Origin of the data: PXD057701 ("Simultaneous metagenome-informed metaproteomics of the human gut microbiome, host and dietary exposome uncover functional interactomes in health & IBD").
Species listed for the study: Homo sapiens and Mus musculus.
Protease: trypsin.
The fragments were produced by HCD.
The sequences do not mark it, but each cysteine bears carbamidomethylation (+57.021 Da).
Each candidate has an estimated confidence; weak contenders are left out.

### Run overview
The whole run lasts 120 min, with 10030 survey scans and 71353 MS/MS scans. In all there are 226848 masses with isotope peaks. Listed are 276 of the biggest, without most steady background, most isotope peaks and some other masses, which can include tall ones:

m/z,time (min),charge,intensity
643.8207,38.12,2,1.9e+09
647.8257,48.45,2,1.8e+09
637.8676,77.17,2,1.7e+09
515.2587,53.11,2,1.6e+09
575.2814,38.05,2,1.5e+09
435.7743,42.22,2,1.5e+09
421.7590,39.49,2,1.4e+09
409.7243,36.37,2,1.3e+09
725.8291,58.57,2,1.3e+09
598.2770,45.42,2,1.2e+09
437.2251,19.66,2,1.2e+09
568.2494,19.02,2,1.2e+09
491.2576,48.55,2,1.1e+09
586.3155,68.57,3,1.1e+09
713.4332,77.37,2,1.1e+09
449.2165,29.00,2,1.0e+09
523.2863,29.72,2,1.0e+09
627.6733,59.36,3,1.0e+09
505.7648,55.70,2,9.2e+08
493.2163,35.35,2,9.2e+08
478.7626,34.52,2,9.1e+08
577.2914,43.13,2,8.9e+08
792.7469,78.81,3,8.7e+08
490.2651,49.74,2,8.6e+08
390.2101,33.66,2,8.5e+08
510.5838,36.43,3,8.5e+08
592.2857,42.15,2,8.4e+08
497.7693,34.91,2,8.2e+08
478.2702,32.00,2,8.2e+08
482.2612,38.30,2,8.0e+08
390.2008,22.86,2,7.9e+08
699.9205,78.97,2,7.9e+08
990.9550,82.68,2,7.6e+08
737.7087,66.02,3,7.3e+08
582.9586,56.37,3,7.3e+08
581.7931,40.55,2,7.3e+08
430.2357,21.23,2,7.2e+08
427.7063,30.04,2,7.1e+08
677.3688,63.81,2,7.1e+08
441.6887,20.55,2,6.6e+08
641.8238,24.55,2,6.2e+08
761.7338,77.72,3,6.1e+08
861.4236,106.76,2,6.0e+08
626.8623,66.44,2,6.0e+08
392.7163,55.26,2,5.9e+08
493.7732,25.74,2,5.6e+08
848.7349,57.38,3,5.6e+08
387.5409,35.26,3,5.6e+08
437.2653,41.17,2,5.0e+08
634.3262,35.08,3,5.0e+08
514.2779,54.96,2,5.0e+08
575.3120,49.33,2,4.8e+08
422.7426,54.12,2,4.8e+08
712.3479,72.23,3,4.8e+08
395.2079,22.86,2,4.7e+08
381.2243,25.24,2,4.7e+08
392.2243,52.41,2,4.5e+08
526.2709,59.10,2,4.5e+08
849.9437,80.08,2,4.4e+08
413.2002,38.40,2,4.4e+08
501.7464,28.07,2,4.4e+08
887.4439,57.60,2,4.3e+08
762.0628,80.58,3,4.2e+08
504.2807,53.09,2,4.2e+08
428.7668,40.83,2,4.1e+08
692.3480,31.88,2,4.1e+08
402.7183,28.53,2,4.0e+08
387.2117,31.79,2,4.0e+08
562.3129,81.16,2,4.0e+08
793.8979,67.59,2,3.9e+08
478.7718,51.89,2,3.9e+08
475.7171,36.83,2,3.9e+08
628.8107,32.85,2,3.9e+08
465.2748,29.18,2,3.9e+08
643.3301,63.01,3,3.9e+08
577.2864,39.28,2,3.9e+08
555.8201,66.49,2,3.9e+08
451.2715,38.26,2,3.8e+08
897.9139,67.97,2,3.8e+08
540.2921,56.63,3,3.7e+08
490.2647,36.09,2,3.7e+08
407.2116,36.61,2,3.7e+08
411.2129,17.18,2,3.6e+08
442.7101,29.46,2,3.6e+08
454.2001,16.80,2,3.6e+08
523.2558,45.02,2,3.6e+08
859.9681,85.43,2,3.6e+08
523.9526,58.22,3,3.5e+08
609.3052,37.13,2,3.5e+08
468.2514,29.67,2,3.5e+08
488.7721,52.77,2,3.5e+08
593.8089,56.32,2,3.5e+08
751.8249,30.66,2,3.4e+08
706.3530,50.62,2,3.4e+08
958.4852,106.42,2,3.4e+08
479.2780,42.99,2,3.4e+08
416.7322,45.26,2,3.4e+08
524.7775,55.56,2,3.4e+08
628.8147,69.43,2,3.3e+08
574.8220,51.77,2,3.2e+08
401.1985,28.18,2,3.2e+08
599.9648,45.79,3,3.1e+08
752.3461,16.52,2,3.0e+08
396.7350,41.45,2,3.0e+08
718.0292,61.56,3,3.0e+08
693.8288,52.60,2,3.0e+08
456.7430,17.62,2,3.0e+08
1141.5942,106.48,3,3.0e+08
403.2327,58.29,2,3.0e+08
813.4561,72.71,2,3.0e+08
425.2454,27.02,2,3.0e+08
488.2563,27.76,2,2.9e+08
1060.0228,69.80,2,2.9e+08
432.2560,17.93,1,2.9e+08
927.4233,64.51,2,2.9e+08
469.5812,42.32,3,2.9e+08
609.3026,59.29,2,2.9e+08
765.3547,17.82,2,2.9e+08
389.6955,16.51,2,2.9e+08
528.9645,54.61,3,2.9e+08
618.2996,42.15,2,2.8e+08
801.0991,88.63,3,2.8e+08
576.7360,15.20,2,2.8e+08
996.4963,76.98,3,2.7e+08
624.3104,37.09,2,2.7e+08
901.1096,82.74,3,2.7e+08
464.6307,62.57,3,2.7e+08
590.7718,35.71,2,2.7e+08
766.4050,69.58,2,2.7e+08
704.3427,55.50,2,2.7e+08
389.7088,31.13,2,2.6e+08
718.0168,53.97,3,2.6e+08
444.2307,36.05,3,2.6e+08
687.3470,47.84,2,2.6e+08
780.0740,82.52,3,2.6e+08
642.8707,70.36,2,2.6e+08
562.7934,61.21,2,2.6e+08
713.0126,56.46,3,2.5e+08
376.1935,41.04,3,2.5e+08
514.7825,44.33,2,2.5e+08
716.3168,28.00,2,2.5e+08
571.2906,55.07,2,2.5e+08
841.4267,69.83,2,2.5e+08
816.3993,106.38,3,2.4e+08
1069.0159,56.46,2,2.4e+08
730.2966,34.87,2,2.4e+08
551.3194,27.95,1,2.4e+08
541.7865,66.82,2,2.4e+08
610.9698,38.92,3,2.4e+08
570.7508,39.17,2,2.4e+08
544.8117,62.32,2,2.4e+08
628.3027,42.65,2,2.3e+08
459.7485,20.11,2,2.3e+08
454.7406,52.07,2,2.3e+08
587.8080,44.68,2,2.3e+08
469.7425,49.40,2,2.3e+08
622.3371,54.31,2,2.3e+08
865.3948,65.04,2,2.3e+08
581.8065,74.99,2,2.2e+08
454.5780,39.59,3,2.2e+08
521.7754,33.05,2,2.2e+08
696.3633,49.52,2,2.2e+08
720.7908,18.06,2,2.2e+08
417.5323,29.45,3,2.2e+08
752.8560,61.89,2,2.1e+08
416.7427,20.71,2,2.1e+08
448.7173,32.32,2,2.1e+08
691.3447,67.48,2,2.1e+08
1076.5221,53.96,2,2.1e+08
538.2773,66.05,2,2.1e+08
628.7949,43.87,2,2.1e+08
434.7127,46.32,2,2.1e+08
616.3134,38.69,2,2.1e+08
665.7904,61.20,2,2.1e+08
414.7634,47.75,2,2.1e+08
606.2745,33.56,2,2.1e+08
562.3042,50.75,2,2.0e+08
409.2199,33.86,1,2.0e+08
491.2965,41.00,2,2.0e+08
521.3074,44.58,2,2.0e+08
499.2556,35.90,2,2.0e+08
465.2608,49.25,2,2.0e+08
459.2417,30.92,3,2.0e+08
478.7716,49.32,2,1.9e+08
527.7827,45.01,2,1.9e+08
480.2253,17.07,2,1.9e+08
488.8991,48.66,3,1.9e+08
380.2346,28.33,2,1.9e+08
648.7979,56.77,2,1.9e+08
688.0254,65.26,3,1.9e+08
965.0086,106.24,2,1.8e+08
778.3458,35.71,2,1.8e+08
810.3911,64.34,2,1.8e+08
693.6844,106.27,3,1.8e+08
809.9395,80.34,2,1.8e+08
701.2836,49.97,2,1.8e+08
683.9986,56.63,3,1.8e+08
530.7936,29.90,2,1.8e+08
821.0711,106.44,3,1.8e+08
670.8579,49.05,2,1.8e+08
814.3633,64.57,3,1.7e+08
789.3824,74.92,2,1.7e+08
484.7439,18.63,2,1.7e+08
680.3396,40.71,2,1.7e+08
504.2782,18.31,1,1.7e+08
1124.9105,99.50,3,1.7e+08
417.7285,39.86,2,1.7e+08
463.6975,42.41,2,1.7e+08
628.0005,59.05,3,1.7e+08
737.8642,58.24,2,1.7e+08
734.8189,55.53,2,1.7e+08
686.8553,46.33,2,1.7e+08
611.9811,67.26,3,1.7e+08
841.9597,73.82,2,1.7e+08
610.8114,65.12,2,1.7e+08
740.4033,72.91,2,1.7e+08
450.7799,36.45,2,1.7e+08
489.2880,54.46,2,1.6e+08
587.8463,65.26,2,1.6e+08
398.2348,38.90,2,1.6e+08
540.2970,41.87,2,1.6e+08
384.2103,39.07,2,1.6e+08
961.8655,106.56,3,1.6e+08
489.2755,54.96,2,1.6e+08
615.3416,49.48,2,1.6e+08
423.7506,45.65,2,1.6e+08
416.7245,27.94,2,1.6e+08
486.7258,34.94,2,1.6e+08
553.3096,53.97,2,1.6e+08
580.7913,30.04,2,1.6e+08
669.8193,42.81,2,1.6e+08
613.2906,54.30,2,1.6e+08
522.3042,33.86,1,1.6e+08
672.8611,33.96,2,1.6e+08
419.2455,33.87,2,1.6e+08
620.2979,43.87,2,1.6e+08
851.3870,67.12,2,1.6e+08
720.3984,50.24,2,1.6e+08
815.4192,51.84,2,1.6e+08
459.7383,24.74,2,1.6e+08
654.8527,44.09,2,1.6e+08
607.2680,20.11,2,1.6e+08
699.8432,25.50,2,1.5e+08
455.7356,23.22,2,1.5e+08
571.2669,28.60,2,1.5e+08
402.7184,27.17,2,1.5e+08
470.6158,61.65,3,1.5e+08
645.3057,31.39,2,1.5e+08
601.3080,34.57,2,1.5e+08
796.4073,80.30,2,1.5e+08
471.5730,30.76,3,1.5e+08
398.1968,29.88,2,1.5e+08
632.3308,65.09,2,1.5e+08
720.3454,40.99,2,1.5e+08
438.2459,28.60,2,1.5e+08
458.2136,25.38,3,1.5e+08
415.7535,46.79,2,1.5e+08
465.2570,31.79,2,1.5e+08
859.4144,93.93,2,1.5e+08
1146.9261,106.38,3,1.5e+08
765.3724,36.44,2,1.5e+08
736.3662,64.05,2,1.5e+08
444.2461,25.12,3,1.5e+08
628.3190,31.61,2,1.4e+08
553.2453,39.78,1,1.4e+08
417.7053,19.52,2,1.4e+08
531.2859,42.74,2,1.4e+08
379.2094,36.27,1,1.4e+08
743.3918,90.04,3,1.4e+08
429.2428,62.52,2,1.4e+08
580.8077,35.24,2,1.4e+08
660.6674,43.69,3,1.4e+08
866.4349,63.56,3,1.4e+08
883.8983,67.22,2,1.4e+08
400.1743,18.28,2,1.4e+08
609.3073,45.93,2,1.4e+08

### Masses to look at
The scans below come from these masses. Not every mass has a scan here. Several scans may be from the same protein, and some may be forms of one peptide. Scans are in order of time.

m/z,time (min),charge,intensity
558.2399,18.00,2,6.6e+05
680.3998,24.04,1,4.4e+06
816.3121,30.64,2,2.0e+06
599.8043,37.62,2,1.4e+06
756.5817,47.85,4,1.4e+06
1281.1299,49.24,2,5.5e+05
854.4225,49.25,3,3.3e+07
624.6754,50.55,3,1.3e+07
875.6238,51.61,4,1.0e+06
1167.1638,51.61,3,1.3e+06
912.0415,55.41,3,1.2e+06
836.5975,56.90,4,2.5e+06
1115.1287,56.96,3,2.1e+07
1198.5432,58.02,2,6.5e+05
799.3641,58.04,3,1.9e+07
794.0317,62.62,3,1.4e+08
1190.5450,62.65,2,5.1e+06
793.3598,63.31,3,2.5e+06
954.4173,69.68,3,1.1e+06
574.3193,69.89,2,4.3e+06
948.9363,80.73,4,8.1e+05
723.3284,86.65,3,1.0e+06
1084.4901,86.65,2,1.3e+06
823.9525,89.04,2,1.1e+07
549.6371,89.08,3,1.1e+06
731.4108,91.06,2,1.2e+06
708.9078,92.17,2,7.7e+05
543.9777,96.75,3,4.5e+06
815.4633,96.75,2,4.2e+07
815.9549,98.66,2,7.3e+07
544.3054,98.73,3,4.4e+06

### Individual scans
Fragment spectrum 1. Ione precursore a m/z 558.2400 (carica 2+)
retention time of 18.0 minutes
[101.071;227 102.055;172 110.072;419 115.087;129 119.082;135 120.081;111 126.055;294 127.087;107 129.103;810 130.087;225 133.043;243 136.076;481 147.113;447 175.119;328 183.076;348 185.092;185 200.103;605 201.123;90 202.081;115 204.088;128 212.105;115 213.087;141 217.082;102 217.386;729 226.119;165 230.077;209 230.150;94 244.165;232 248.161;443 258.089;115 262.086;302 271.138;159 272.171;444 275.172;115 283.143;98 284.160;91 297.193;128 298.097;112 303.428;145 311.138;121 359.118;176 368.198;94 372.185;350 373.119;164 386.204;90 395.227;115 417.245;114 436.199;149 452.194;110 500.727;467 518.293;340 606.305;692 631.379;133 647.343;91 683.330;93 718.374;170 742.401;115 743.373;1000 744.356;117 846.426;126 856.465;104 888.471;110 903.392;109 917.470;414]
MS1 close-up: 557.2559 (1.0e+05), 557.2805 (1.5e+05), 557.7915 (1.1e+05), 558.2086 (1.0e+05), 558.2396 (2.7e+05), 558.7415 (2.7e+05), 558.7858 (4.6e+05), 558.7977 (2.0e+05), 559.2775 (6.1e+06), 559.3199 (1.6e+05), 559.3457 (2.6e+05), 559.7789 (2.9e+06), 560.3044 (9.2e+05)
Call: DPCHGITCR, 99%
Identified fragments:
110.072 immonium H
133.043 immonium C(cam)
175.119 y1
185.092 a2
213.087 b2
372.185 y6^2+
373.119 b3
436.199 y3
500.727 y8^2+
606.305 y5
903.392 y7

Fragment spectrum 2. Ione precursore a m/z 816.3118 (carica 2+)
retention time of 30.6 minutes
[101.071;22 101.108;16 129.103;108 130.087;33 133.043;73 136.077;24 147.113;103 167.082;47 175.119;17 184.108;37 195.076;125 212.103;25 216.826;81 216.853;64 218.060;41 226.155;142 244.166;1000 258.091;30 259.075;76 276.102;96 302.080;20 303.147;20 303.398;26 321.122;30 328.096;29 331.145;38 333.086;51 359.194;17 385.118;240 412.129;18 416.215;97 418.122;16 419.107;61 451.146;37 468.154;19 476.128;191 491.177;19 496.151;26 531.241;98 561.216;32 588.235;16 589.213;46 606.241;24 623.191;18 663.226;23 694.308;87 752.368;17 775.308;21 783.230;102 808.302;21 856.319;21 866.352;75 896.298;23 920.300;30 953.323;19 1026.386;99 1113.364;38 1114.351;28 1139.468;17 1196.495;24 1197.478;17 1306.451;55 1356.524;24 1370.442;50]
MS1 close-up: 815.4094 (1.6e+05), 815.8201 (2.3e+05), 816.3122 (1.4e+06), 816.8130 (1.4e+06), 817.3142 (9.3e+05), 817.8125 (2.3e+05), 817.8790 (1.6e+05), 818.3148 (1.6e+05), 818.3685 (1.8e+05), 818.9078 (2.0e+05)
Call: QM[Oxidation]CGLCGDYN[Deamidated]GDPK, 99%
Identified fragments:
101.071 a1
101.108 immonium K
129.103 y1-H2O
130.087 y1-NH3
133.043 immonium C(cam)
136.077 immonium Y
147.113 y1
212.103 b2-CH4SO
218.060 int(CG)
226.155 y2-H2O
244.166 y2
258.091 b2-H2O
259.075 b2-NH3
276.102 b2
331.145 int(CGL)
333.086 int(CGD)
359.194 y3
416.215 y4
418.122 b3-H2O
419.107 b3-NH3
451.146 int(GDYN[Deamidated])
476.128 b4-NH3
491.177 int(CGLC)
496.151 int(CGDY)
531.241 y5
588.235 b5-H2O
589.213 b5-NH3
606.241 b5
694.308 y6
866.352 y8
920.300 b8-H2O
1026.386 y9
1139.468 y10
1196.495 y11
1356.524 y12
1370.442 b12-H2O

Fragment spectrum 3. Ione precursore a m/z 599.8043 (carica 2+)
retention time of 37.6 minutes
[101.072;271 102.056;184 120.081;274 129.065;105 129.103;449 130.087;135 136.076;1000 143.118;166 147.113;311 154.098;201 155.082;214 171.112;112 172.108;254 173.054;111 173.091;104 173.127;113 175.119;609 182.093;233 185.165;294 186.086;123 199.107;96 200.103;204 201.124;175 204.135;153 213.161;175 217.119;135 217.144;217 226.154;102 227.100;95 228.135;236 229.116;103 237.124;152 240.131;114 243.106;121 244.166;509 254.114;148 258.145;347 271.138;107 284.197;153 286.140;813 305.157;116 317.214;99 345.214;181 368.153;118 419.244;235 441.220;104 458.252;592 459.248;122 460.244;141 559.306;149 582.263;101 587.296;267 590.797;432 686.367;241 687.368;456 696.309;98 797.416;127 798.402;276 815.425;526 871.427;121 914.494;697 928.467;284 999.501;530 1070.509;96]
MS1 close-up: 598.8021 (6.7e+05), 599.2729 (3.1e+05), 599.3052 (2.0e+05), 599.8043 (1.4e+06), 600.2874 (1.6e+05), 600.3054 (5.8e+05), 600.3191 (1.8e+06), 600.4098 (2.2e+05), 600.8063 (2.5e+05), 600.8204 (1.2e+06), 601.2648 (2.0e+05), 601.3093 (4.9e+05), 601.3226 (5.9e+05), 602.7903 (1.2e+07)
Call: QAAGGQVEPWR, 99%
Identified fragments:
101.072 a1
102.056 immonium E
172.108 a2
175.119 y1
182.093 b2-H2O
186.086 int(AGG)
200.103 b2
254.114 b3-NH3
271.138 b3
368.153 b5-NH3
441.220 y3-NH3
458.252 y3
587.296 y4
590.797 p-H2O^2+
686.367 y5
928.467 y8
999.501 y9

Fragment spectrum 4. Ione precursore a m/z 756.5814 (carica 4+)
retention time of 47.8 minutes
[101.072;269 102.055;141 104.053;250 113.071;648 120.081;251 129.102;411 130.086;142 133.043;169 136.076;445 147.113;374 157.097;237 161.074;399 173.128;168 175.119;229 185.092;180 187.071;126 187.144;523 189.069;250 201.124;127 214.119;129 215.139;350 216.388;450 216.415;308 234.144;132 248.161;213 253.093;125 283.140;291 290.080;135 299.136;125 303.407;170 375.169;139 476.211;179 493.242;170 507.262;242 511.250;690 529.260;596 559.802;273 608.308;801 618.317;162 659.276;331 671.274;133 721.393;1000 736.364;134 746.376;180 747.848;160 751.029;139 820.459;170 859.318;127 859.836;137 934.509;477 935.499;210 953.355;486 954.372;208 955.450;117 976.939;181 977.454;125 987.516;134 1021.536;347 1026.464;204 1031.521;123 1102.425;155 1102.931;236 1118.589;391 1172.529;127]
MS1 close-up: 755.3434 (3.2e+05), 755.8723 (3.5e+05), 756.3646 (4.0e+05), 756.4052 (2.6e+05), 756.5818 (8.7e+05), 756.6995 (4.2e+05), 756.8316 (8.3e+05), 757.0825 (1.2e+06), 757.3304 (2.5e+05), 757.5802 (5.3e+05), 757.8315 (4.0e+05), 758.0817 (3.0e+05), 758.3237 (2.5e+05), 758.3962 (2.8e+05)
Call: GMMCQDHSCKPGQVCEPSGGVLTCVTK, 90%
Identified fragments:
101.072 immonium Q
102.055 immonium E
104.053 immonium M
129.102 y1-H2O
130.086 y1-NH3
133.043 immonium C(cam)
147.113 y1
161.074 a2
189.069 b2
214.119 int(GGV)
248.161 y2
283.140 int(PGQ)
299.136 int(PSGG)
375.169 int(LTC)
507.262 y4
559.802 y11^2+
608.308 y5
721.393 y6
820.459 y7
934.509 y9
953.355 b16^2+
1021.536 y10
1102.425 b20^2+
1102.931 b20^2+ M+1
1118.589 y11

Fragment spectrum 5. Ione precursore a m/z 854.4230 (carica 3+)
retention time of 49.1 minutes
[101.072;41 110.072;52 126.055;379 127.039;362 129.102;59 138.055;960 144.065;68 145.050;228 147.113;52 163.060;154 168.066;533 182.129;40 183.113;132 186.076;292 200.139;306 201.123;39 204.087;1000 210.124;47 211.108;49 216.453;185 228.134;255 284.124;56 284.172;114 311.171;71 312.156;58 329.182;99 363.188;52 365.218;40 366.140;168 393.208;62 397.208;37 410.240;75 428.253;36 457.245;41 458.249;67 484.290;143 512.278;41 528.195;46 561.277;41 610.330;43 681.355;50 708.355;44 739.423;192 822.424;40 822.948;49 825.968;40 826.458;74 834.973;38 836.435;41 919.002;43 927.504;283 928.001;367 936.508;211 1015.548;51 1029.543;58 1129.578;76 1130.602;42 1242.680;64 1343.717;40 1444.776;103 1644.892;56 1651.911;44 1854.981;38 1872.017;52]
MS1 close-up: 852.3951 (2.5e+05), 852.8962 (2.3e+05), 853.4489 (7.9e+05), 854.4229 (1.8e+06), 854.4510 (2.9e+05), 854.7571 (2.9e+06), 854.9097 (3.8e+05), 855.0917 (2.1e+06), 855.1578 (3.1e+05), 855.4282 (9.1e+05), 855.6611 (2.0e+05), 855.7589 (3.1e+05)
Call: QVTVTTLNTN[Glycan:HexNAc2Hex3]ISIHK, 90%
Identified fragments:
101.072 a1
110.072 immonium H
129.102 y1-H2O
138.055 ox HexNAc fragment
144.065 ox HexNAc fragment
147.113 y1
168.066 ox HexNAc-2H2O
183.113 int(VT-H2O)
186.076 ox HexNAc-H2O
200.139 a2
201.123 int(VT)
204.087 ox HexNAc
210.124 b2-H2O
211.108 b2-NH3
228.134 b2
284.172 y2
311.171 b3-H2O
312.156 b3-NH3
329.182 b3
366.140 ox HexHexNAc
410.240 b4-H2O
428.253 b4
484.290 y4
528.195 ox Hex2HexNAc
834.973 Y0^2+
936.508 Y1^2+
1872.017 Y1

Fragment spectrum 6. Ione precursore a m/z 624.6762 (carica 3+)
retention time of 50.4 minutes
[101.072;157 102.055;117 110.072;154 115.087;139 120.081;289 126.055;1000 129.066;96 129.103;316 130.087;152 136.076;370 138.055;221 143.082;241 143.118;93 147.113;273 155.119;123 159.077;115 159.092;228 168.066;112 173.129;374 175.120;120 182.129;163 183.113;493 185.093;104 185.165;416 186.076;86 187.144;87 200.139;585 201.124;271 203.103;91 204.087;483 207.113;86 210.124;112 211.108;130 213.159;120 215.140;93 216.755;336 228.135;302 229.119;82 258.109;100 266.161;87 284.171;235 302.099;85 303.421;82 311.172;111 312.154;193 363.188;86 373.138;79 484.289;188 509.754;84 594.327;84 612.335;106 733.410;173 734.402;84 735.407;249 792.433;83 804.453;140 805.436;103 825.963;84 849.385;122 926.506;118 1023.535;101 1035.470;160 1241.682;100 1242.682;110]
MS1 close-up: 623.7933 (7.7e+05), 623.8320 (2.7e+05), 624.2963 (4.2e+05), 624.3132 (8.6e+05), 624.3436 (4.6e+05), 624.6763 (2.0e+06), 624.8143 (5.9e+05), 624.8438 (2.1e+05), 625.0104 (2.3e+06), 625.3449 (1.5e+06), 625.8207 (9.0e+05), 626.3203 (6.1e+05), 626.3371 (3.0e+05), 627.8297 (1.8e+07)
Call: QVTVTTLNTN[HexNAc]ISIHK, 15%; QVTVTTLN[HexNAc]TNISIHK, 15%
The fragments leave the site open.
Identified fragments (top candidate):
101.072 a1
110.072 immonium H
129.103 y1-H2O
130.087 y1-NH3
147.113 y1
200.139 a2
210.124 b2-H2O
211.108 b2-NH3
228.135 b2
266.161 y2-H2O
284.171 y2
311.172 b3-H2O
312.154 b3-NH3
484.289 y4
612.335 b6-H2O
1242.682 y9

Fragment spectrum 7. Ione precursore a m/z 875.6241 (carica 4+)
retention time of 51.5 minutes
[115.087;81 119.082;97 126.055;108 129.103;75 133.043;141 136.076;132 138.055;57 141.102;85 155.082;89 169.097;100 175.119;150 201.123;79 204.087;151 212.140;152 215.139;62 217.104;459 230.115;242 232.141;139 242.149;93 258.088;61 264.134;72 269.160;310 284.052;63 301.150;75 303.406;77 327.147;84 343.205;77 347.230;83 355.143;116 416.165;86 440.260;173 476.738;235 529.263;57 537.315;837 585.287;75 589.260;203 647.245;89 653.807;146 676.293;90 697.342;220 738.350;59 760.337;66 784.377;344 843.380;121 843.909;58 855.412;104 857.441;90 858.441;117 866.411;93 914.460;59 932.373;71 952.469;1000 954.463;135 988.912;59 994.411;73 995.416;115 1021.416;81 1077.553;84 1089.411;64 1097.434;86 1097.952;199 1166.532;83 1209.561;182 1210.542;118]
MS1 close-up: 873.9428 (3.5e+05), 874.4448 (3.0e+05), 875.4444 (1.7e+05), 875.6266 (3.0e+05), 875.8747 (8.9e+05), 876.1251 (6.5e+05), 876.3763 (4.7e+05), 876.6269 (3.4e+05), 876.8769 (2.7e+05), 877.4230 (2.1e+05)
Call: TQAGCEITCPDNSHYELCGPPCPASCPPPAR, 99%
Identified fragments:
133.043 immonium C(cam)
136.076 immonium Y
141.102 int(PA-CO)
155.082 int(GP)
169.097 int(PA)
175.119 y1
215.139 int(IT)
230.115 b2
269.160 y5^2+
301.150 b3
343.205 y3
355.143 int(PPC)
440.260 y4
476.738 y9^2+
537.315 y5
647.245 b6
653.807 y12^2+
697.342 y6
760.337 b7
784.377 y7
843.380 b8-H2O
855.412 y8
932.373 b16^2+
952.469 y9
988.912 b17^2+
1021.416 b9
1097.434 b19^2+
1209.561 y11

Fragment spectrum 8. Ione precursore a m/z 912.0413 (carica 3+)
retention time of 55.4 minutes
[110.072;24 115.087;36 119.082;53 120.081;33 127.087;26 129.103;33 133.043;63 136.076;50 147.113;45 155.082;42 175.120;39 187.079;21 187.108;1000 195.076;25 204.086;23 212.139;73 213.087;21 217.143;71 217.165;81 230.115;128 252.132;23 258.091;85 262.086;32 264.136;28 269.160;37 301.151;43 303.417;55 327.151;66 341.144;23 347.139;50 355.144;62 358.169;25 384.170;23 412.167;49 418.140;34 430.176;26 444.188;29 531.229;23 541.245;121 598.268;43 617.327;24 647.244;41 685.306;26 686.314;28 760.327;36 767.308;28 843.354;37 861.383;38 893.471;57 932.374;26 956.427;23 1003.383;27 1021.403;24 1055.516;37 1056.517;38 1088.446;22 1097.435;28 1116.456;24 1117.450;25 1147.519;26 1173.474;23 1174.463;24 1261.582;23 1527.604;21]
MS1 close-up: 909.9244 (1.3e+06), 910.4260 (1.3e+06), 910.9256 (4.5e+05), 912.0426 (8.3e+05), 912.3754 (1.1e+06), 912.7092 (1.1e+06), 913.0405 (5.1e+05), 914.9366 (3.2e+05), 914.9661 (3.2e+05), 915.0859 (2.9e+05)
Relative to scan 7, this peptide measures about 765.37 Da lighter. Shared peaks include that scan's b2, b3, b6, b7, b9, b16^2+ and b19^2+. Shifted by that mass: that scan's y9 to 187.108 (y2 here), y11 to 444.188 (y4 here).
Call: TQAGCEITCPDNSHYELCGPPCPA, 99%
Identified fragments:
110.072 immonium H
127.087 int(GP-CO)
133.043 immonium C(cam)
136.076 immonium Y
155.082 int(GP)
187.108 y2
213.087 b2-NH3
230.115 b2
252.132 int(GPP)
258.091 int(CP)
262.086 int(TC)
301.151 b3
341.144 b4-NH3
347.139 y3
355.144 int(PPC)
358.169 b4
412.167 int(CGPP)
418.140 int(AGCE)
444.188 y4
541.245 y5
598.268 y6
647.244 b6
760.327 b7
843.354 b8-H2O
861.383 b8
932.374 b16^2+
1003.383 b9-H2O
1021.403 b9
1088.446 b19-H2O^2+
1097.435 b19^2+

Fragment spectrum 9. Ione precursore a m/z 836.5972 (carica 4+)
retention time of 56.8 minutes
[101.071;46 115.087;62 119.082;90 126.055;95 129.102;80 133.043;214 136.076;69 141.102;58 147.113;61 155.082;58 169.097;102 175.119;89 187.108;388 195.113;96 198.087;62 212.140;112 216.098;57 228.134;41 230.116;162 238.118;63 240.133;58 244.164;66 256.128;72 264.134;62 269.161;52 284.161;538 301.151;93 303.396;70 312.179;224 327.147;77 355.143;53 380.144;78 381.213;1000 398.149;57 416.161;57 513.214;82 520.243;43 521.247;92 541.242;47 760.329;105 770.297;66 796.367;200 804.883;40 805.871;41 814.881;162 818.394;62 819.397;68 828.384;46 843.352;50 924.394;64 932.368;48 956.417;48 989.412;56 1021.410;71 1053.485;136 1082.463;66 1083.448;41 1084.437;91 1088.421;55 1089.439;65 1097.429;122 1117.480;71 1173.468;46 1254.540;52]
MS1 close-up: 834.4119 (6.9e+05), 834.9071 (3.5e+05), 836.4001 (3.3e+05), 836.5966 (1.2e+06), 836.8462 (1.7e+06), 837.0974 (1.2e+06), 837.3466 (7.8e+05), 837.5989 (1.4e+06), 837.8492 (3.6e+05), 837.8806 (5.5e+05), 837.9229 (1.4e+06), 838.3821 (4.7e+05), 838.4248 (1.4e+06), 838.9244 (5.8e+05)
Relative to scan 7, the neutral mass is about 156.11 Da lighter. Recurring here: scan 7's b2, b3, b7, b9, b16^2+ and b19^2+. Shifted by that mass: scan 7's y4 to 284.161 (y3 here), y5 to 381.213 (y4 here), y6 to 541.242 (y5 here), y9 to 796.367 (y8 here).
Call: TQAGCEITCPDNSHYELCGPPCPASCPPPA, 90%
Identified fragments:
101.071 immonium Q
133.043 immonium C(cam)
136.076 immonium Y
155.082 int(GP)
169.097 y2-H2O
187.108 y2
195.113 int(PP)
230.116 b2
238.118 int(PAS-H2O)
256.128 int(PAS)
284.161 y3
301.151 b3
355.143 int(PPC)
381.213 y4
416.161 int(CPAS)
513.214 int(PCPAS)
541.242 y5
760.329 b7
796.367 y8
932.368 b16^2+
1021.410 b9
1088.421 b19-H2O^2+
1097.429 b19^2+

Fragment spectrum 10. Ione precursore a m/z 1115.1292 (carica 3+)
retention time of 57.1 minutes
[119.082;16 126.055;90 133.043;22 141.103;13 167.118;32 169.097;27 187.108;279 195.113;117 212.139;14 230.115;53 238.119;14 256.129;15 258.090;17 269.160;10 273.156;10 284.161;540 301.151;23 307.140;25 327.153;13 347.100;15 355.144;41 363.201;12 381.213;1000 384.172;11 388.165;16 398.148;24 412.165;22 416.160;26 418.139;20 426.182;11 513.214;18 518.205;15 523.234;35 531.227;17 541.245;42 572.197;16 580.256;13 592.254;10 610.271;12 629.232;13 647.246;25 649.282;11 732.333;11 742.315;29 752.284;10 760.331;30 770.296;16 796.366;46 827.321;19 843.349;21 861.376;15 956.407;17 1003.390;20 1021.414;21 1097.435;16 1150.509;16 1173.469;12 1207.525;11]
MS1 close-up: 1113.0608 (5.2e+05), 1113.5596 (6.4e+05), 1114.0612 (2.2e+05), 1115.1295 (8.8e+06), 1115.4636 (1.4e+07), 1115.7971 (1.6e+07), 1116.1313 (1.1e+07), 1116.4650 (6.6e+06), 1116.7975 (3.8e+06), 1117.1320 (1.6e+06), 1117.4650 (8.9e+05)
Same neutral mass as scan 9, in a different charge state and at about the same time. Recurring here: scan 9's b7, b9, b19^2+, y2, y3, y4, y5 and y8.
Call: TQAGCEITCPDNSHYELCGPPCPASCPPPA, 99%
Identified fragments:
133.043 immonium C(cam)
167.118 int(PP-CO)
169.097 y2-H2O
187.108 y2
195.113 int(PP)
230.115 b2
238.119 int(PAS-H2O)
256.129 int(PAS)
258.090 int(CP)
273.156 a3
284.161 y3
301.151 b3
347.100 int(GCE)
355.144 int(PPC)
363.201 y4-H2O
381.213 y4
388.165 int(SHY)
412.165 int(CGPP)
416.160 int(CPAS)
418.139 int(AGCE)
426.182 int(PCPA)
513.214 int(PCPAS)
518.205 b5
523.234 int(PPCPA)
541.245 y5
610.271 y6-H2O
629.232 b6-H2O
647.246 b6
732.333 a7
742.315 b7-H2O
760.331 b7
796.366 y8
861.376 b8
1003.390 b9-H2O
1021.414 b9
1097.435 b19^2+
1150.509 y11
1207.525 y12

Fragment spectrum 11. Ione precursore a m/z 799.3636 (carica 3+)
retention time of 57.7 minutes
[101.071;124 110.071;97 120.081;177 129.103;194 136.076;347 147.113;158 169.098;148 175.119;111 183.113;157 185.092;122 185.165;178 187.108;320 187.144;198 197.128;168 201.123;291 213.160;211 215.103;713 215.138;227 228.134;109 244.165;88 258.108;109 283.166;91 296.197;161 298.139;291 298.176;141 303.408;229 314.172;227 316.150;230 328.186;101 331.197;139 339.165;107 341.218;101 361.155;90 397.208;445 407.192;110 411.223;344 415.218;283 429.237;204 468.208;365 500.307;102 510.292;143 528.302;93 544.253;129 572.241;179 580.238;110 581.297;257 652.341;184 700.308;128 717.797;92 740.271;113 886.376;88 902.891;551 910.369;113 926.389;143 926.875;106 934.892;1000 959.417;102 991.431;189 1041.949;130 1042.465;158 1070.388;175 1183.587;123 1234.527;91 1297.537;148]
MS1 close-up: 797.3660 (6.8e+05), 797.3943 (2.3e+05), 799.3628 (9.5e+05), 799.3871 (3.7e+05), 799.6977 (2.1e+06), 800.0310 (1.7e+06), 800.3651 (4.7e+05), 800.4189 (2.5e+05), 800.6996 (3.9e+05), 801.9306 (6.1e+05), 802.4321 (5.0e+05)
Call: VDVTLPSSYHGAVCGLCGNM[Oxidation]DK, 99%
Identified fragments:
110.071 immonium H
129.103 y1-H2O
136.076 immonium Y
147.113 y1
183.113 int(VT-H2O)
185.092 int(PS)
187.108 a2
187.144 int(TL-CO)
197.128 int(TL-H2O)
201.123 int(VT)
215.103 b2
215.138 int(TL)
228.134 int(GAV)
298.139 int(DVT-H2O)
298.176 int(LPS)
314.172 b3
316.150 int(DVT)
397.208 b4-H2O
415.218 b4
429.237 int(DVTL)
500.307 a5
510.292 b5-H2O
528.302 b5
580.238 y5
717.797 y13^2+
740.271 y6
886.376 y16^2+
902.891 y17-CH4SO^2+
910.369 y8
926.389 y17-NH3^2+
934.892 y17^2+
991.431 y18^2+
1041.949 y19^2+
1070.388 y9
1297.537 y12

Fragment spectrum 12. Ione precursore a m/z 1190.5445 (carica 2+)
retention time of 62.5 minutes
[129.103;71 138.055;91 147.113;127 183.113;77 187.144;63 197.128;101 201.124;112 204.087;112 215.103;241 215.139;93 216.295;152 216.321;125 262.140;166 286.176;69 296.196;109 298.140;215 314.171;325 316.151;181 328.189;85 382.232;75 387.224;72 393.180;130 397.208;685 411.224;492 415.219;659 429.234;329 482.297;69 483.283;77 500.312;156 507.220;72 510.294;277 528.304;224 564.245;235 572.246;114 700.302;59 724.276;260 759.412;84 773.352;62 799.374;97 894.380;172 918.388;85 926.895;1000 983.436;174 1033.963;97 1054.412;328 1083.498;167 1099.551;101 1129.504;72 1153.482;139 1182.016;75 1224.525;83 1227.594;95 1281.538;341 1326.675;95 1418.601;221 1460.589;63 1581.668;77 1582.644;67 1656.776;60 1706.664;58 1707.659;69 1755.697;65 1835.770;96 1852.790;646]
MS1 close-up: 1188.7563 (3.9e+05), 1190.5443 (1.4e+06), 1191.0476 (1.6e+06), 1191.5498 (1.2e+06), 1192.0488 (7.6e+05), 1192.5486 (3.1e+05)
Relative to scan 11, this peptide measures about 15.99 Da lighter. Shared peaks include that scan's b2, b3, b4, b5 and y1. Moved by the same mass: scan 11's y5 to 564.245, y6 to 724.276, y8 to 894.380, y9 to 1054.412, y12 to 1281.538.
Call: VDVTLPSSYHGAVCGLCGNMDK, 99%
Identified fragments:
129.103 y1-H2O
147.113 y1
183.113 int(VT-H2O)
187.144 int(TL-CO)
197.128 int(TL-H2O)
201.124 int(VT)
215.103 b2
215.139 int(TL)
262.140 y2
286.176 a3
298.140 int(DVT-H2O)
314.171 b3
316.151 int(DVT)
387.224 a4
393.180 y3
397.208 b4-H2O
415.219 b4
429.234 int(DVTL)
500.312 a5
507.220 y4
510.294 b5-H2O
528.304 b5
564.245 y5
572.246 int(PSSYH)
724.276 y6
894.380 y8
918.388 y17-NH3^2+
926.895 y17^2+
983.436 y18^2+
1033.963 y19^2+
1054.412 y9
1083.498 y20^2+
1099.551 b10
1153.482 y10
1182.016 p-NH3^2+
1224.525 y11
1227.594 b12
1281.538 y12
1326.675 b13
1418.601 y13
1581.668 y14
1835.770 y17-NH3
1852.790 y17

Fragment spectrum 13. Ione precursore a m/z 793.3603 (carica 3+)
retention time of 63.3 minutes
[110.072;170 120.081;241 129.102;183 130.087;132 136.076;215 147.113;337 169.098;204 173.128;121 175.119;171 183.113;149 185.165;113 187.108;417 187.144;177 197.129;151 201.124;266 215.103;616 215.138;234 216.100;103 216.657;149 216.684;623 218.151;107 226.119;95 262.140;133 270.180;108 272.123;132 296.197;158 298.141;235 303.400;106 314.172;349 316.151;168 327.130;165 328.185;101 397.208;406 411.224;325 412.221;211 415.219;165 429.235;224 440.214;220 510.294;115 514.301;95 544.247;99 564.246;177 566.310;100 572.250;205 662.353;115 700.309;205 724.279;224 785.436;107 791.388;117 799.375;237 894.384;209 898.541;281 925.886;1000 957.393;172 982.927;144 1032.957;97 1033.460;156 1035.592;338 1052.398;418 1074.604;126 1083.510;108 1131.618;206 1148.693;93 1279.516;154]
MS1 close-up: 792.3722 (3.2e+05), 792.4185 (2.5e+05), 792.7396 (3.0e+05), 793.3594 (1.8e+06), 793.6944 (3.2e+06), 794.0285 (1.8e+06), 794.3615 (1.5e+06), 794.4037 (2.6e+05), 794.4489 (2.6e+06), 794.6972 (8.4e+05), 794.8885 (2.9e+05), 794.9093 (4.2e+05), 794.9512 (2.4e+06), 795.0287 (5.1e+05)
Call: VDVTLPSSYHGAVCGLCGNM[Oxidation]D[Dehydrated]K, 35%
Identified fragments:
110.072 immonium H
129.102 y1-H2O
130.087 y1-NH3
136.076 immonium Y
147.113 y1
187.108 a2
215.103 b2
226.119 y2-H2O
272.123 int(PSS)
298.141 int(DVT-H2O)
314.172 b3
316.151 int(DVT)
397.208 b4-H2O
415.219 b4
429.235 int(DVTL)
510.294 b5-H2O
572.250 int(PSSYH)
925.886 y17^2+
1032.957 y19^2+
1033.460 y19^2+ M+1
1052.398 y9
1279.516 y12

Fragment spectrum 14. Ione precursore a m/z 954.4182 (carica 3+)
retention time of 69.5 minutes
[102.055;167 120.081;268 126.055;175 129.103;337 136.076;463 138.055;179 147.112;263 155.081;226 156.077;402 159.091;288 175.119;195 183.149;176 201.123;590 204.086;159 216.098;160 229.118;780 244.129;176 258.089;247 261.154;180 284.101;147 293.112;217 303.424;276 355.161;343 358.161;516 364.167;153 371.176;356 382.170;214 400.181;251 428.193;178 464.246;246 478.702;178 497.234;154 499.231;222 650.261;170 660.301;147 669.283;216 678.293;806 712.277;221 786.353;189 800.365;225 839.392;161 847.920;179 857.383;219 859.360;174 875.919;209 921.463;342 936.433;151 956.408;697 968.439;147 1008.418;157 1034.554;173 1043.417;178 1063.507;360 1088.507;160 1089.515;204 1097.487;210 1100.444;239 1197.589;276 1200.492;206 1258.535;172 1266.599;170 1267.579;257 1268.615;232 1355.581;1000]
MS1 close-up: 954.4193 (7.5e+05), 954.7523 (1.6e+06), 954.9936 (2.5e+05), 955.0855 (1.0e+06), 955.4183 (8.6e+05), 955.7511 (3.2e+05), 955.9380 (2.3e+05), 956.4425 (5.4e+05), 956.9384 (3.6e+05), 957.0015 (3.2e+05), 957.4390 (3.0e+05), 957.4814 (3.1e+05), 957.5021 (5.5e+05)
Call: VEEYEGPGFCGPLAPGTGSPFTSCHAH, 99%
Identified fragments:
102.055 immonium E
120.081 immonium F
136.076 immonium Y
155.081 int(GP)
156.077 y1
201.123 a2
216.098 int(GTG)
229.118 b2
293.112 int(EY)
358.161 b3
364.167 y3
400.181 int(PGTGS)
428.193 int(CGPL)
478.702 y8^2+
497.234 int(PGTGSP)
650.261 b5
669.283 y13-H2O^2+
678.293 y13^2+
712.277 y6
859.360 y7
956.408 y8
1008.418 b9
1043.417 y9
1097.487 y22-H2O^2+
1100.444 y10
1258.535 y12
1355.581 y13

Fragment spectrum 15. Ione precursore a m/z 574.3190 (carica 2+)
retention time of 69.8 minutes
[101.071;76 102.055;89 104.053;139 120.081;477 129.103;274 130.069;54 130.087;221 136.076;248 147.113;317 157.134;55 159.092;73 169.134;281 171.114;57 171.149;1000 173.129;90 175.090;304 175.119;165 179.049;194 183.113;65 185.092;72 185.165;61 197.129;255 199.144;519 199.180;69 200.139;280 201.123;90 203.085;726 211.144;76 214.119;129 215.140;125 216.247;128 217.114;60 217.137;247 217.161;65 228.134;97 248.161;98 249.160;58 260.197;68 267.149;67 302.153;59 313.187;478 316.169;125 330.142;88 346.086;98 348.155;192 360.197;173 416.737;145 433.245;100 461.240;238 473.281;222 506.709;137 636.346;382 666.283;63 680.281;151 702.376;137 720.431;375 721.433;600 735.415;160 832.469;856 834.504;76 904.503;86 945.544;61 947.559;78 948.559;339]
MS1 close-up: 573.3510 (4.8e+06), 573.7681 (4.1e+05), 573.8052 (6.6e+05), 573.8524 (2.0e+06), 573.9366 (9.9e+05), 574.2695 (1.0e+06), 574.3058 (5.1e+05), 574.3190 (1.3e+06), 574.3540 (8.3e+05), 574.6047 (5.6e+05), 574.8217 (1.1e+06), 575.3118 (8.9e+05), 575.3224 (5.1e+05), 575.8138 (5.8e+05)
Call: MALPVYLAGGR, 99%
Identified fragments:
104.053 immonium M
136.076 immonium Y
175.090 a2
175.119 y1
203.085 b2
316.169 b3
360.197 y4
416.737 y8^2+
473.281 y5
636.346 y6
735.415 y7
832.469 y8
945.544 y9

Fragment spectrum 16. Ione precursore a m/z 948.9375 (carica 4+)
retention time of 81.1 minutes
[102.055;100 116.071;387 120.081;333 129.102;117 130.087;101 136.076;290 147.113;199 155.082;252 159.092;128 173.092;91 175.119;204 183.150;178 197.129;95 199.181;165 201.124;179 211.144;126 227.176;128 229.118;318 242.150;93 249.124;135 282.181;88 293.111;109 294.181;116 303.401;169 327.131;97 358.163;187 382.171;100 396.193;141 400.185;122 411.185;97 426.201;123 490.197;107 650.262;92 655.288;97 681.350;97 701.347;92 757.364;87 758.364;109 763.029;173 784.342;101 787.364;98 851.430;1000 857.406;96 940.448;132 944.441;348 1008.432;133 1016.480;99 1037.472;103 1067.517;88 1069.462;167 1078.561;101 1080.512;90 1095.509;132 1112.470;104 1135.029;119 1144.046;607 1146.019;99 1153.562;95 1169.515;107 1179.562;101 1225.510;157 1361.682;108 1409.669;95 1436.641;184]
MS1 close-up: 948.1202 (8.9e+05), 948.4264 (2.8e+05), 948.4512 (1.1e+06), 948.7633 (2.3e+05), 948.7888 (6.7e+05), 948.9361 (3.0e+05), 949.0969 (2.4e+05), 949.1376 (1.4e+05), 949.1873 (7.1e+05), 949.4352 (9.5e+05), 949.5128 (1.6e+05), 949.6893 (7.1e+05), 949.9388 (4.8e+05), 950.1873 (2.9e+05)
Relative to scan 14, this peptide measures about 931.49 Da heavier. Recurring here: that scan's b2, b3, b5 and b9. Moved by the same mass, divided by the ion's charge: scan 14's y8^2+ to 944.441 (y16^2+ here), y13^2+ to 1144.046 (y21^2+ here).
Call: VEEYEGPGFCGPLAPGTGSPFTSCHAHVPPESFFK, 90%
Identified fragments:
102.055 immonium E
120.081 immonium F
129.102 y1-H2O
130.087 y1-NH3
136.076 immonium Y
147.113 y1
155.082 int(GP)
183.150 int(PL-CO)
197.129 int(VP)
201.124 a2
211.144 int(PL)
229.118 b2
249.124 int(FT)
282.181 int(PLA)
293.111 int(EY)
294.181 y2
358.163 b3
400.185 int(PGTGS)
411.185 int(PPES)
650.262 b5
763.029 y21^3+
851.430 y7
944.441 y16^2+
1008.432 b9
1016.480 y18^2+
1095.509 y20^2+
1135.029 y21-H2O^2+
1144.046 y21^2+
1179.562 y22^2+

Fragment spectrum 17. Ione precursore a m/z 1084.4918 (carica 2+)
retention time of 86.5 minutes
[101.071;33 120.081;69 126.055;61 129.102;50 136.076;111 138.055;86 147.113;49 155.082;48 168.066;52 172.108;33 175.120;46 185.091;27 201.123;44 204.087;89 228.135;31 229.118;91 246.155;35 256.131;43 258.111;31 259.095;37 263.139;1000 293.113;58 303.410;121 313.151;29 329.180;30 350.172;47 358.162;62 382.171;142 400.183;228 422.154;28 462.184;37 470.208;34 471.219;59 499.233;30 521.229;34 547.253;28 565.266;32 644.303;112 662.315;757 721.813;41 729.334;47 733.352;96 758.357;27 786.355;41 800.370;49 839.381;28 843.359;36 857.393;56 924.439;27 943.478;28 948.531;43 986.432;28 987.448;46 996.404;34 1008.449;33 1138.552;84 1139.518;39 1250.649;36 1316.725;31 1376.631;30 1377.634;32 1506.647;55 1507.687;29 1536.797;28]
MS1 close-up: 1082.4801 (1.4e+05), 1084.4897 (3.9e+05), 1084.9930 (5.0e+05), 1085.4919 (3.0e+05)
Compared with scan 14, the neutral mass is about 693.26 Da lighter. Shared peaks include scan 14's b2 and b3. Shifted by that mass: that scan's y8 to 263.139 (y2 here), y12 to 565.266 (y6 here), y13 to 662.315 (y7 here).
Call: VEEYEGPGFCGPLAPGTGSPF, 99%
Identified fragments:
120.081 immonium F
136.076 immonium Y
155.082 int(GP)
185.091 int(SP)
201.123 a2
229.118 b2
256.131 int(PGT)
259.095 int(EE)
263.139 y2
293.113 int(EY)
313.151 int(PGTG)
350.172 y3
358.162 b3
400.183 int(PGTGS)
422.154 int(EEY)
462.184 int(PGFC)
521.229 b4
547.253 y6-H2O
565.266 y6
644.303 y7-H2O
662.315 y7
733.352 y8
843.359 b8-H2O
943.478 y10
1506.647 b14

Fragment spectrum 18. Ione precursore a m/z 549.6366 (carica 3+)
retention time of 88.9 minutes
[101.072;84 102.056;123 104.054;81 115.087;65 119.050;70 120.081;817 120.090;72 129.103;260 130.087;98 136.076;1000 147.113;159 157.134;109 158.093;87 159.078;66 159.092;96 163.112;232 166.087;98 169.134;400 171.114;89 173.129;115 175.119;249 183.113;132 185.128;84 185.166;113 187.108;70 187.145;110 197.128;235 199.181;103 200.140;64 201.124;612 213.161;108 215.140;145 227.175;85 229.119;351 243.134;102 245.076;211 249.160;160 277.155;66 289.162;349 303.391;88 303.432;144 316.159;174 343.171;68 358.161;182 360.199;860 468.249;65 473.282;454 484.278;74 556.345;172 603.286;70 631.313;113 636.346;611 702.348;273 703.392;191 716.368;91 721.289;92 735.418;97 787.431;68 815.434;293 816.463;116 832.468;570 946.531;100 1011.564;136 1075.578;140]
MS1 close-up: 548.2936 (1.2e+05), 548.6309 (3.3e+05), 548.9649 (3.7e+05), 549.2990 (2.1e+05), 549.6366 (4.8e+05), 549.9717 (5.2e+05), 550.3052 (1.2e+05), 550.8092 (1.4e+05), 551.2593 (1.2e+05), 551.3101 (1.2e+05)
Against scan 15, the neutral mass is about 499.26 Da heavier. Recurring here: that scan's y1, y4, y5, y6, y7 and y8. Moved by the same mass: scan 15's b2 to 702.348 (b7 here), b3 to 815.434 (b8 here).
Call: VN[Deamidated]GVLM[Oxidation]ALPVYLAGGR, 95%
Identified fragments:
104.054 immonium M
136.076 immonium Y
157.134 int(AL-CO)
158.093 y1-NH3
169.134 int(PV-CO)
175.119 y1
185.128 int(AL)
185.166 int(VL-CO)
187.108 a2
197.128 int(PV)
213.161 int(VL)
249.160 int(YL-CO)
277.155 int(YL)
289.162 y3
343.171 y4-NH3
360.199 y4
473.282 y5
484.278 b5
631.313 b6
636.346 y6
702.348 b7
735.418 y7
815.434 b8
832.468 y8
1011.564 b10

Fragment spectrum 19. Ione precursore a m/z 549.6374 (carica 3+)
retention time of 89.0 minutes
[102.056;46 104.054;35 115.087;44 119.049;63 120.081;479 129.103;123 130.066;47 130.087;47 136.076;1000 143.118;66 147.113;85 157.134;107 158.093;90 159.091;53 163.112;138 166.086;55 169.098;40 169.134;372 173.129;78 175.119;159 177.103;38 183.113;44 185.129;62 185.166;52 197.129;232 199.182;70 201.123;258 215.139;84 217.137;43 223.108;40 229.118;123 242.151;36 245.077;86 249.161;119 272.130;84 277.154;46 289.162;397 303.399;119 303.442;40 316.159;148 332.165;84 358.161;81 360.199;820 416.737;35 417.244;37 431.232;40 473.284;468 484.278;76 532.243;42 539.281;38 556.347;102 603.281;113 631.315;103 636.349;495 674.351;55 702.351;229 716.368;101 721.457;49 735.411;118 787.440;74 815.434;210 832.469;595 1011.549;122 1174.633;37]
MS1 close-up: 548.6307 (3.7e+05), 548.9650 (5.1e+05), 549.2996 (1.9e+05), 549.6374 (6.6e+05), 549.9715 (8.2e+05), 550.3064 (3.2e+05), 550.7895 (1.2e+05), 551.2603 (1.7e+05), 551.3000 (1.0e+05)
The same precursor as scan 18 and at about the same time. The peaks in common include scan 18's b10, y1, y3, y4, y5, y6, y7 and y8.
Call: VN[Deamidated]GVLM[Oxidation]ALPVYLAGGR, 95%
Identified fragments:
104.054 immonium M
136.076 immonium Y
157.134 int(AL-CO)
158.093 y1-NH3
169.134 int(PV-CO)
175.119 y1
185.129 int(AL)
197.129 int(PV)
242.151 int(LAG)
249.161 int(YL-CO)
277.154 int(YL)
289.162 y3
332.165 int(LM[Oxidation]A)
360.199 y4
416.737 y8^2+
431.232 int(VLM[Oxidation]A)
473.284 y5
484.278 b5
631.315 b6
636.349 y6
674.351 a7
702.351 b7
735.411 y7
787.440 a8
815.434 b8
832.469 y8
1011.549 b10

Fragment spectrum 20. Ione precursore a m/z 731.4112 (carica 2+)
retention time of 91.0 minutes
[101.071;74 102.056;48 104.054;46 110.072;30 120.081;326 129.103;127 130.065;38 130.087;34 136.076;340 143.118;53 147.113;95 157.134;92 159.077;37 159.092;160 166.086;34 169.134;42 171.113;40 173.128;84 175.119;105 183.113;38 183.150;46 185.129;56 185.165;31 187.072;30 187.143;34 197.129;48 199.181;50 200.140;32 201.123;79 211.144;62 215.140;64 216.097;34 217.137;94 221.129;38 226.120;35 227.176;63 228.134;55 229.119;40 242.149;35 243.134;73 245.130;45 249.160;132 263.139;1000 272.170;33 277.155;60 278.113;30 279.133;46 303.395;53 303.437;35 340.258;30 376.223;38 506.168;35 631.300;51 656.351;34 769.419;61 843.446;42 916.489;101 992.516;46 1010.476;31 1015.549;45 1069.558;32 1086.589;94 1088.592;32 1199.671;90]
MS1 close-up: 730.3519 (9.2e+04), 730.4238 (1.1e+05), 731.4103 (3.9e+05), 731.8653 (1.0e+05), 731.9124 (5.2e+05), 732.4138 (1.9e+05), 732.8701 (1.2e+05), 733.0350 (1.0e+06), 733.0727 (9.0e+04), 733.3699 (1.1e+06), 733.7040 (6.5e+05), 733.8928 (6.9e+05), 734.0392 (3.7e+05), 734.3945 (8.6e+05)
Call: KLQVNGEFVALPF, 99%
Identified fragments:
101.071 immonium Q
102.056 immonium E
120.081 immonium F
166.086 y1
245.130 y2-H2O
263.139 y2
376.223 y3
769.419 b7
916.489 b8
1015.549 b9
1069.558 b10-NH3
1086.589 b10
1199.671 b11

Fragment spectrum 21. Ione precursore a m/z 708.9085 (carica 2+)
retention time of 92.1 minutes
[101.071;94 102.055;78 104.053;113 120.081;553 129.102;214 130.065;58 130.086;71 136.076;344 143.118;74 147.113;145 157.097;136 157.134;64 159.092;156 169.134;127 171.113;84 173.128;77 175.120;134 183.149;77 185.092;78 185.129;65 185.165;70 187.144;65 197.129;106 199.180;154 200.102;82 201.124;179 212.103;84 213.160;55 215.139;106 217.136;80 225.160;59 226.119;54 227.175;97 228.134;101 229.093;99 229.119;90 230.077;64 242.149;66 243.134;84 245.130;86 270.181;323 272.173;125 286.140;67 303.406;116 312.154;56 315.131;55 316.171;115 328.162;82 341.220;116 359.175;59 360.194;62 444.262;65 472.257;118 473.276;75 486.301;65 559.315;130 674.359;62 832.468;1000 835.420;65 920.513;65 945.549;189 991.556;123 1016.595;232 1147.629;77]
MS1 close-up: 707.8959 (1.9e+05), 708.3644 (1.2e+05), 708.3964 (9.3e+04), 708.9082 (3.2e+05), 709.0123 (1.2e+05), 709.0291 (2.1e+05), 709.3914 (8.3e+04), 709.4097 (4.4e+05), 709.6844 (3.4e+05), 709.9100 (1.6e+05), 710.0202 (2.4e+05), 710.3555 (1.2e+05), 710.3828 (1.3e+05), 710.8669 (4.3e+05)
Compared with scan 15, this peptide measures about 269.18 Da heavier. Recurring here: scan 15's y1, y4, y5, y8 and y9. Moved by the same mass: scan 15's b2 to 472.257 (b5 here).
Call: GVLMALPVYLAGGR, 99%
Identified fragments:
104.053 immonium M
129.102 a2
136.076 immonium Y
157.097 b2
175.120 y1
242.149 int(LAG)
270.181 b3
316.171 int(LMA)
360.194 y4
444.262 a5
472.257 b5
473.276 y5
832.468 y8
945.549 y9
1016.595 y10
1147.629 y11

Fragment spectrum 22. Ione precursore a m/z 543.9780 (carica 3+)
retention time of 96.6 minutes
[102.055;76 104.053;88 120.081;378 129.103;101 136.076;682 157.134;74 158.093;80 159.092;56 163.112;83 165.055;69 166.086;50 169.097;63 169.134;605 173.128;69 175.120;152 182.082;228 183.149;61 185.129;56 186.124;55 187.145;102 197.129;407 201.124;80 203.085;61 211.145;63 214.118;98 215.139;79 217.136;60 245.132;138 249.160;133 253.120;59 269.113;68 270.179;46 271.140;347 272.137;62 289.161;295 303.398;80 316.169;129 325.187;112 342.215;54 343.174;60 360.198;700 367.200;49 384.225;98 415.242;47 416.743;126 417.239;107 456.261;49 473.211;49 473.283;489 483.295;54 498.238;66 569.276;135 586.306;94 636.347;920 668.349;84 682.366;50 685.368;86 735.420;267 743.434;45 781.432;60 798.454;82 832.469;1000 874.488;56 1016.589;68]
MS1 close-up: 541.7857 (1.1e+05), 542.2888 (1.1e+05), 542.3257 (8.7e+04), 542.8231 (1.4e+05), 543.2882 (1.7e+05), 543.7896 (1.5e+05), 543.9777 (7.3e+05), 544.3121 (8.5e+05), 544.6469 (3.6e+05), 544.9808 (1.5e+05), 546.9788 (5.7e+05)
Against scan 21, the neutral mass is about 213.11 Da heavier. Shared peaks include scan 21's y1, y4, y5, y8 and y10. Moved by the same mass: scan 21's b3 to 483.295 (b5 here), b5 to 685.368 (b7 here).
Call: VNGVLMALPVYLAGGR, 99%
Identified fragments:
104.053 immonium M
136.076 immonium Y
157.134 int(AL-CO)
158.093 y1-NH3
169.134 int(PV-CO)
175.120 y1
183.149 int(LP-CO)
185.129 int(AL)
186.124 a2
197.129 int(PV)
203.085 int(MA)
211.145 int(LP)
214.118 b2
217.136 int(LM-CO)
245.132 int(LM)
270.179 int(GVL)
271.140 b3
272.137 y3-NH3
289.161 y3
316.169 int(LMA)
343.174 y4-NH3
360.198 y4
384.225 int(NGVL)
416.743 y8^2+
456.261 y5-NH3
473.283 y5
483.295 b5
636.347 y6
668.349 b7-NH3
685.368 b7
735.420 y7
781.432 b8-NH3
798.454 b8
832.469 y8
1016.589 y10

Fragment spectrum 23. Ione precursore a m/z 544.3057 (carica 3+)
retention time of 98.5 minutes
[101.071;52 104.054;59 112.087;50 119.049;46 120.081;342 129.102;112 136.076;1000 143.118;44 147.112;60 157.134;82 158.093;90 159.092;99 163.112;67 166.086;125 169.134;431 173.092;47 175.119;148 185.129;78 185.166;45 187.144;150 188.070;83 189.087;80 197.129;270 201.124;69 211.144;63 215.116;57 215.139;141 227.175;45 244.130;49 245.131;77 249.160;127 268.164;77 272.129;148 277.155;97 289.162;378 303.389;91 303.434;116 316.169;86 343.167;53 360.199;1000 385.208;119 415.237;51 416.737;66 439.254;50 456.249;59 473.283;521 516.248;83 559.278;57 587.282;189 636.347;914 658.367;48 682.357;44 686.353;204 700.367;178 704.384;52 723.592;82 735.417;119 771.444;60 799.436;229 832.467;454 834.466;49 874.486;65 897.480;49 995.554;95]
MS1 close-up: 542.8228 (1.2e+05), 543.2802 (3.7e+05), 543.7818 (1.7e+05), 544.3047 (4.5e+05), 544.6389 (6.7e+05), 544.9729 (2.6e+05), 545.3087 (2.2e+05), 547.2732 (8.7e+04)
Relative to scan 22, this peptide measures about 0.98 Da heavier. Shared peaks include scan 22's y1, y3, y4, y5, y6, y7, y8 and y8^2+. Shifted by that mass: that scan's b7 to 686.353, b8 to 799.436.
Call: VN[Deamidated]GVLMALPVYLAGGR, 95%
Identified fragments:
104.054 immonium M
112.087 immonium R-NH3
136.076 immonium Y
157.134 int(AL-CO)
158.093 y1-NH3
169.134 int(PV-CO)
175.119 y1
185.129 int(AL)
197.129 int(PV)
211.144 int(LP)
215.116 y2-NH3
244.130 a3
245.131 int(LM)
249.160 int(YL-CO)
277.155 int(YL)
289.162 y3
316.169 int(LMA)
360.199 y4
385.208 int(N[Deamidated]GVL)
415.237 int(VLMA)
416.737 y8^2+
473.283 y5
636.347 y6
686.353 b7
735.417 y7
771.444 a8
799.436 b8
832.467 y8
995.554 b10

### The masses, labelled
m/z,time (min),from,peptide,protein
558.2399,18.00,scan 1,DPCHGITCR,Fcgbp
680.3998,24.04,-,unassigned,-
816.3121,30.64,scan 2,QM[Oxidation]CGLCGDYN[Deamidated]GDPK,Fcgbp
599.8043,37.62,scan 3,QAAGGQVEPWR,Fcgbp
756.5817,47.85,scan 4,GMMCQDHSCKPGQVCEPSGGVLTCVTK,Fcgbp
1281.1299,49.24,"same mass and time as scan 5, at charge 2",QVTVTTLNTN[Glycan:HexNAc2Hex3]ISIHK,Fcgbp
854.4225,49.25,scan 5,QVTVTTLNTN[Glycan:HexNAc2Hex3]ISIHK,Fcgbp
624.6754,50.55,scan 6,QVTVTTLNTN[HexNAc]ISIHK (only a guess),"Fcgbp, if the peptide is right"
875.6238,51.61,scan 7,TQAGCEITCPDNSHYELCGPPCPASCPPPAR,Fcgbp
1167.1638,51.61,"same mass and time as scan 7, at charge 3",TQAGCEITCPDNSHYELCGPPCPASCPPPAR,Fcgbp
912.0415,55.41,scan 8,TQAGCEITCPDNSHYELCGPPCPA,Fcgbp
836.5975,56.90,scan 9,TQAGCEITCPDNSHYELCGPPCPASCPPPA,Fcgbp
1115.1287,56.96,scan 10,TQAGCEITCPDNSHYELCGPPCPASCPPPA,Fcgbp
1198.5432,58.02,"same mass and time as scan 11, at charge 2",VDVTLPSSYHGAVCGLCGNM[Oxidation]DK,Fcgbp
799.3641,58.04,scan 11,VDVTLPSSYHGAVCGLCGNM[Oxidation]DK,Fcgbp
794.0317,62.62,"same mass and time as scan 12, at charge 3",VDVTLPSSYHGAVCGLCGNMDK,Fcgbp
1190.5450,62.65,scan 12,VDVTLPSSYHGAVCGLCGNMDK,Fcgbp
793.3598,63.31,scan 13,VDVTLPSSYHGAVCGLCGNM[Oxidation]D[Dehydrated]K (only a guess),"Fcgbp, if the peptide is right"
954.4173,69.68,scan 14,VEEYEGPGFCGPLAPGTGSPFTSCHAH,Fcgbp
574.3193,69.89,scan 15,MALPVYLAGGR,Fcgbp
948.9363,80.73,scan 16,VEEYEGPGFCGPLAPGTGSPFTSCHAHVPPESFFK,Fcgbp
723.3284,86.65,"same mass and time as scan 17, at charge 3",VEEYEGPGFCGPLAPGTGSPF,Fcgbp
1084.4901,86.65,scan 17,VEEYEGPGFCGPLAPGTGSPF,Fcgbp
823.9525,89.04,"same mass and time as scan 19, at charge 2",VN[Deamidated]GVLM[Oxidation]ALPVYLAGGR,Fcgbp
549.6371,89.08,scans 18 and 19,VN[Deamidated]GVLM[Oxidation]ALPVYLAGGR,Fcgbp
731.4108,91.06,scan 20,KLQVNGEFVALPF,Fcgbp
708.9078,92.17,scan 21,GVLMALPVYLAGGR,Fcgbp
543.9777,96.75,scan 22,VNGVLMALPVYLAGGR,Fcgbp
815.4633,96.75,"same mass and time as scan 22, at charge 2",VNGVLMALPVYLAGGR,Fcgbp
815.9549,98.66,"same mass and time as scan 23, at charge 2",VN[Deamidated]GVLMALPVYLAGGR,Fcgbp
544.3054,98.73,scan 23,VN[Deamidated]GVLMALPVYLAGGR,Fcgbp

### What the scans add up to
- Scans 1, 2, 3, 4, 5, 7, 8, 9, 10, 11, 12, 14, 15, 16, 17, 18, 19, 20, 21, 22 and 23: 16 peptides of Mucin-2 (Fcgbp, E9Q9C6, Mus musculus). These scans cover residues 969-982, 1093-1103, 1196-1231, 1314-1328, 1336-1351, 1379-1400, 1449-1483, 1522-1552 and 1730-1742 of its 2583 residues. Scans 6 and 13 may belong here too.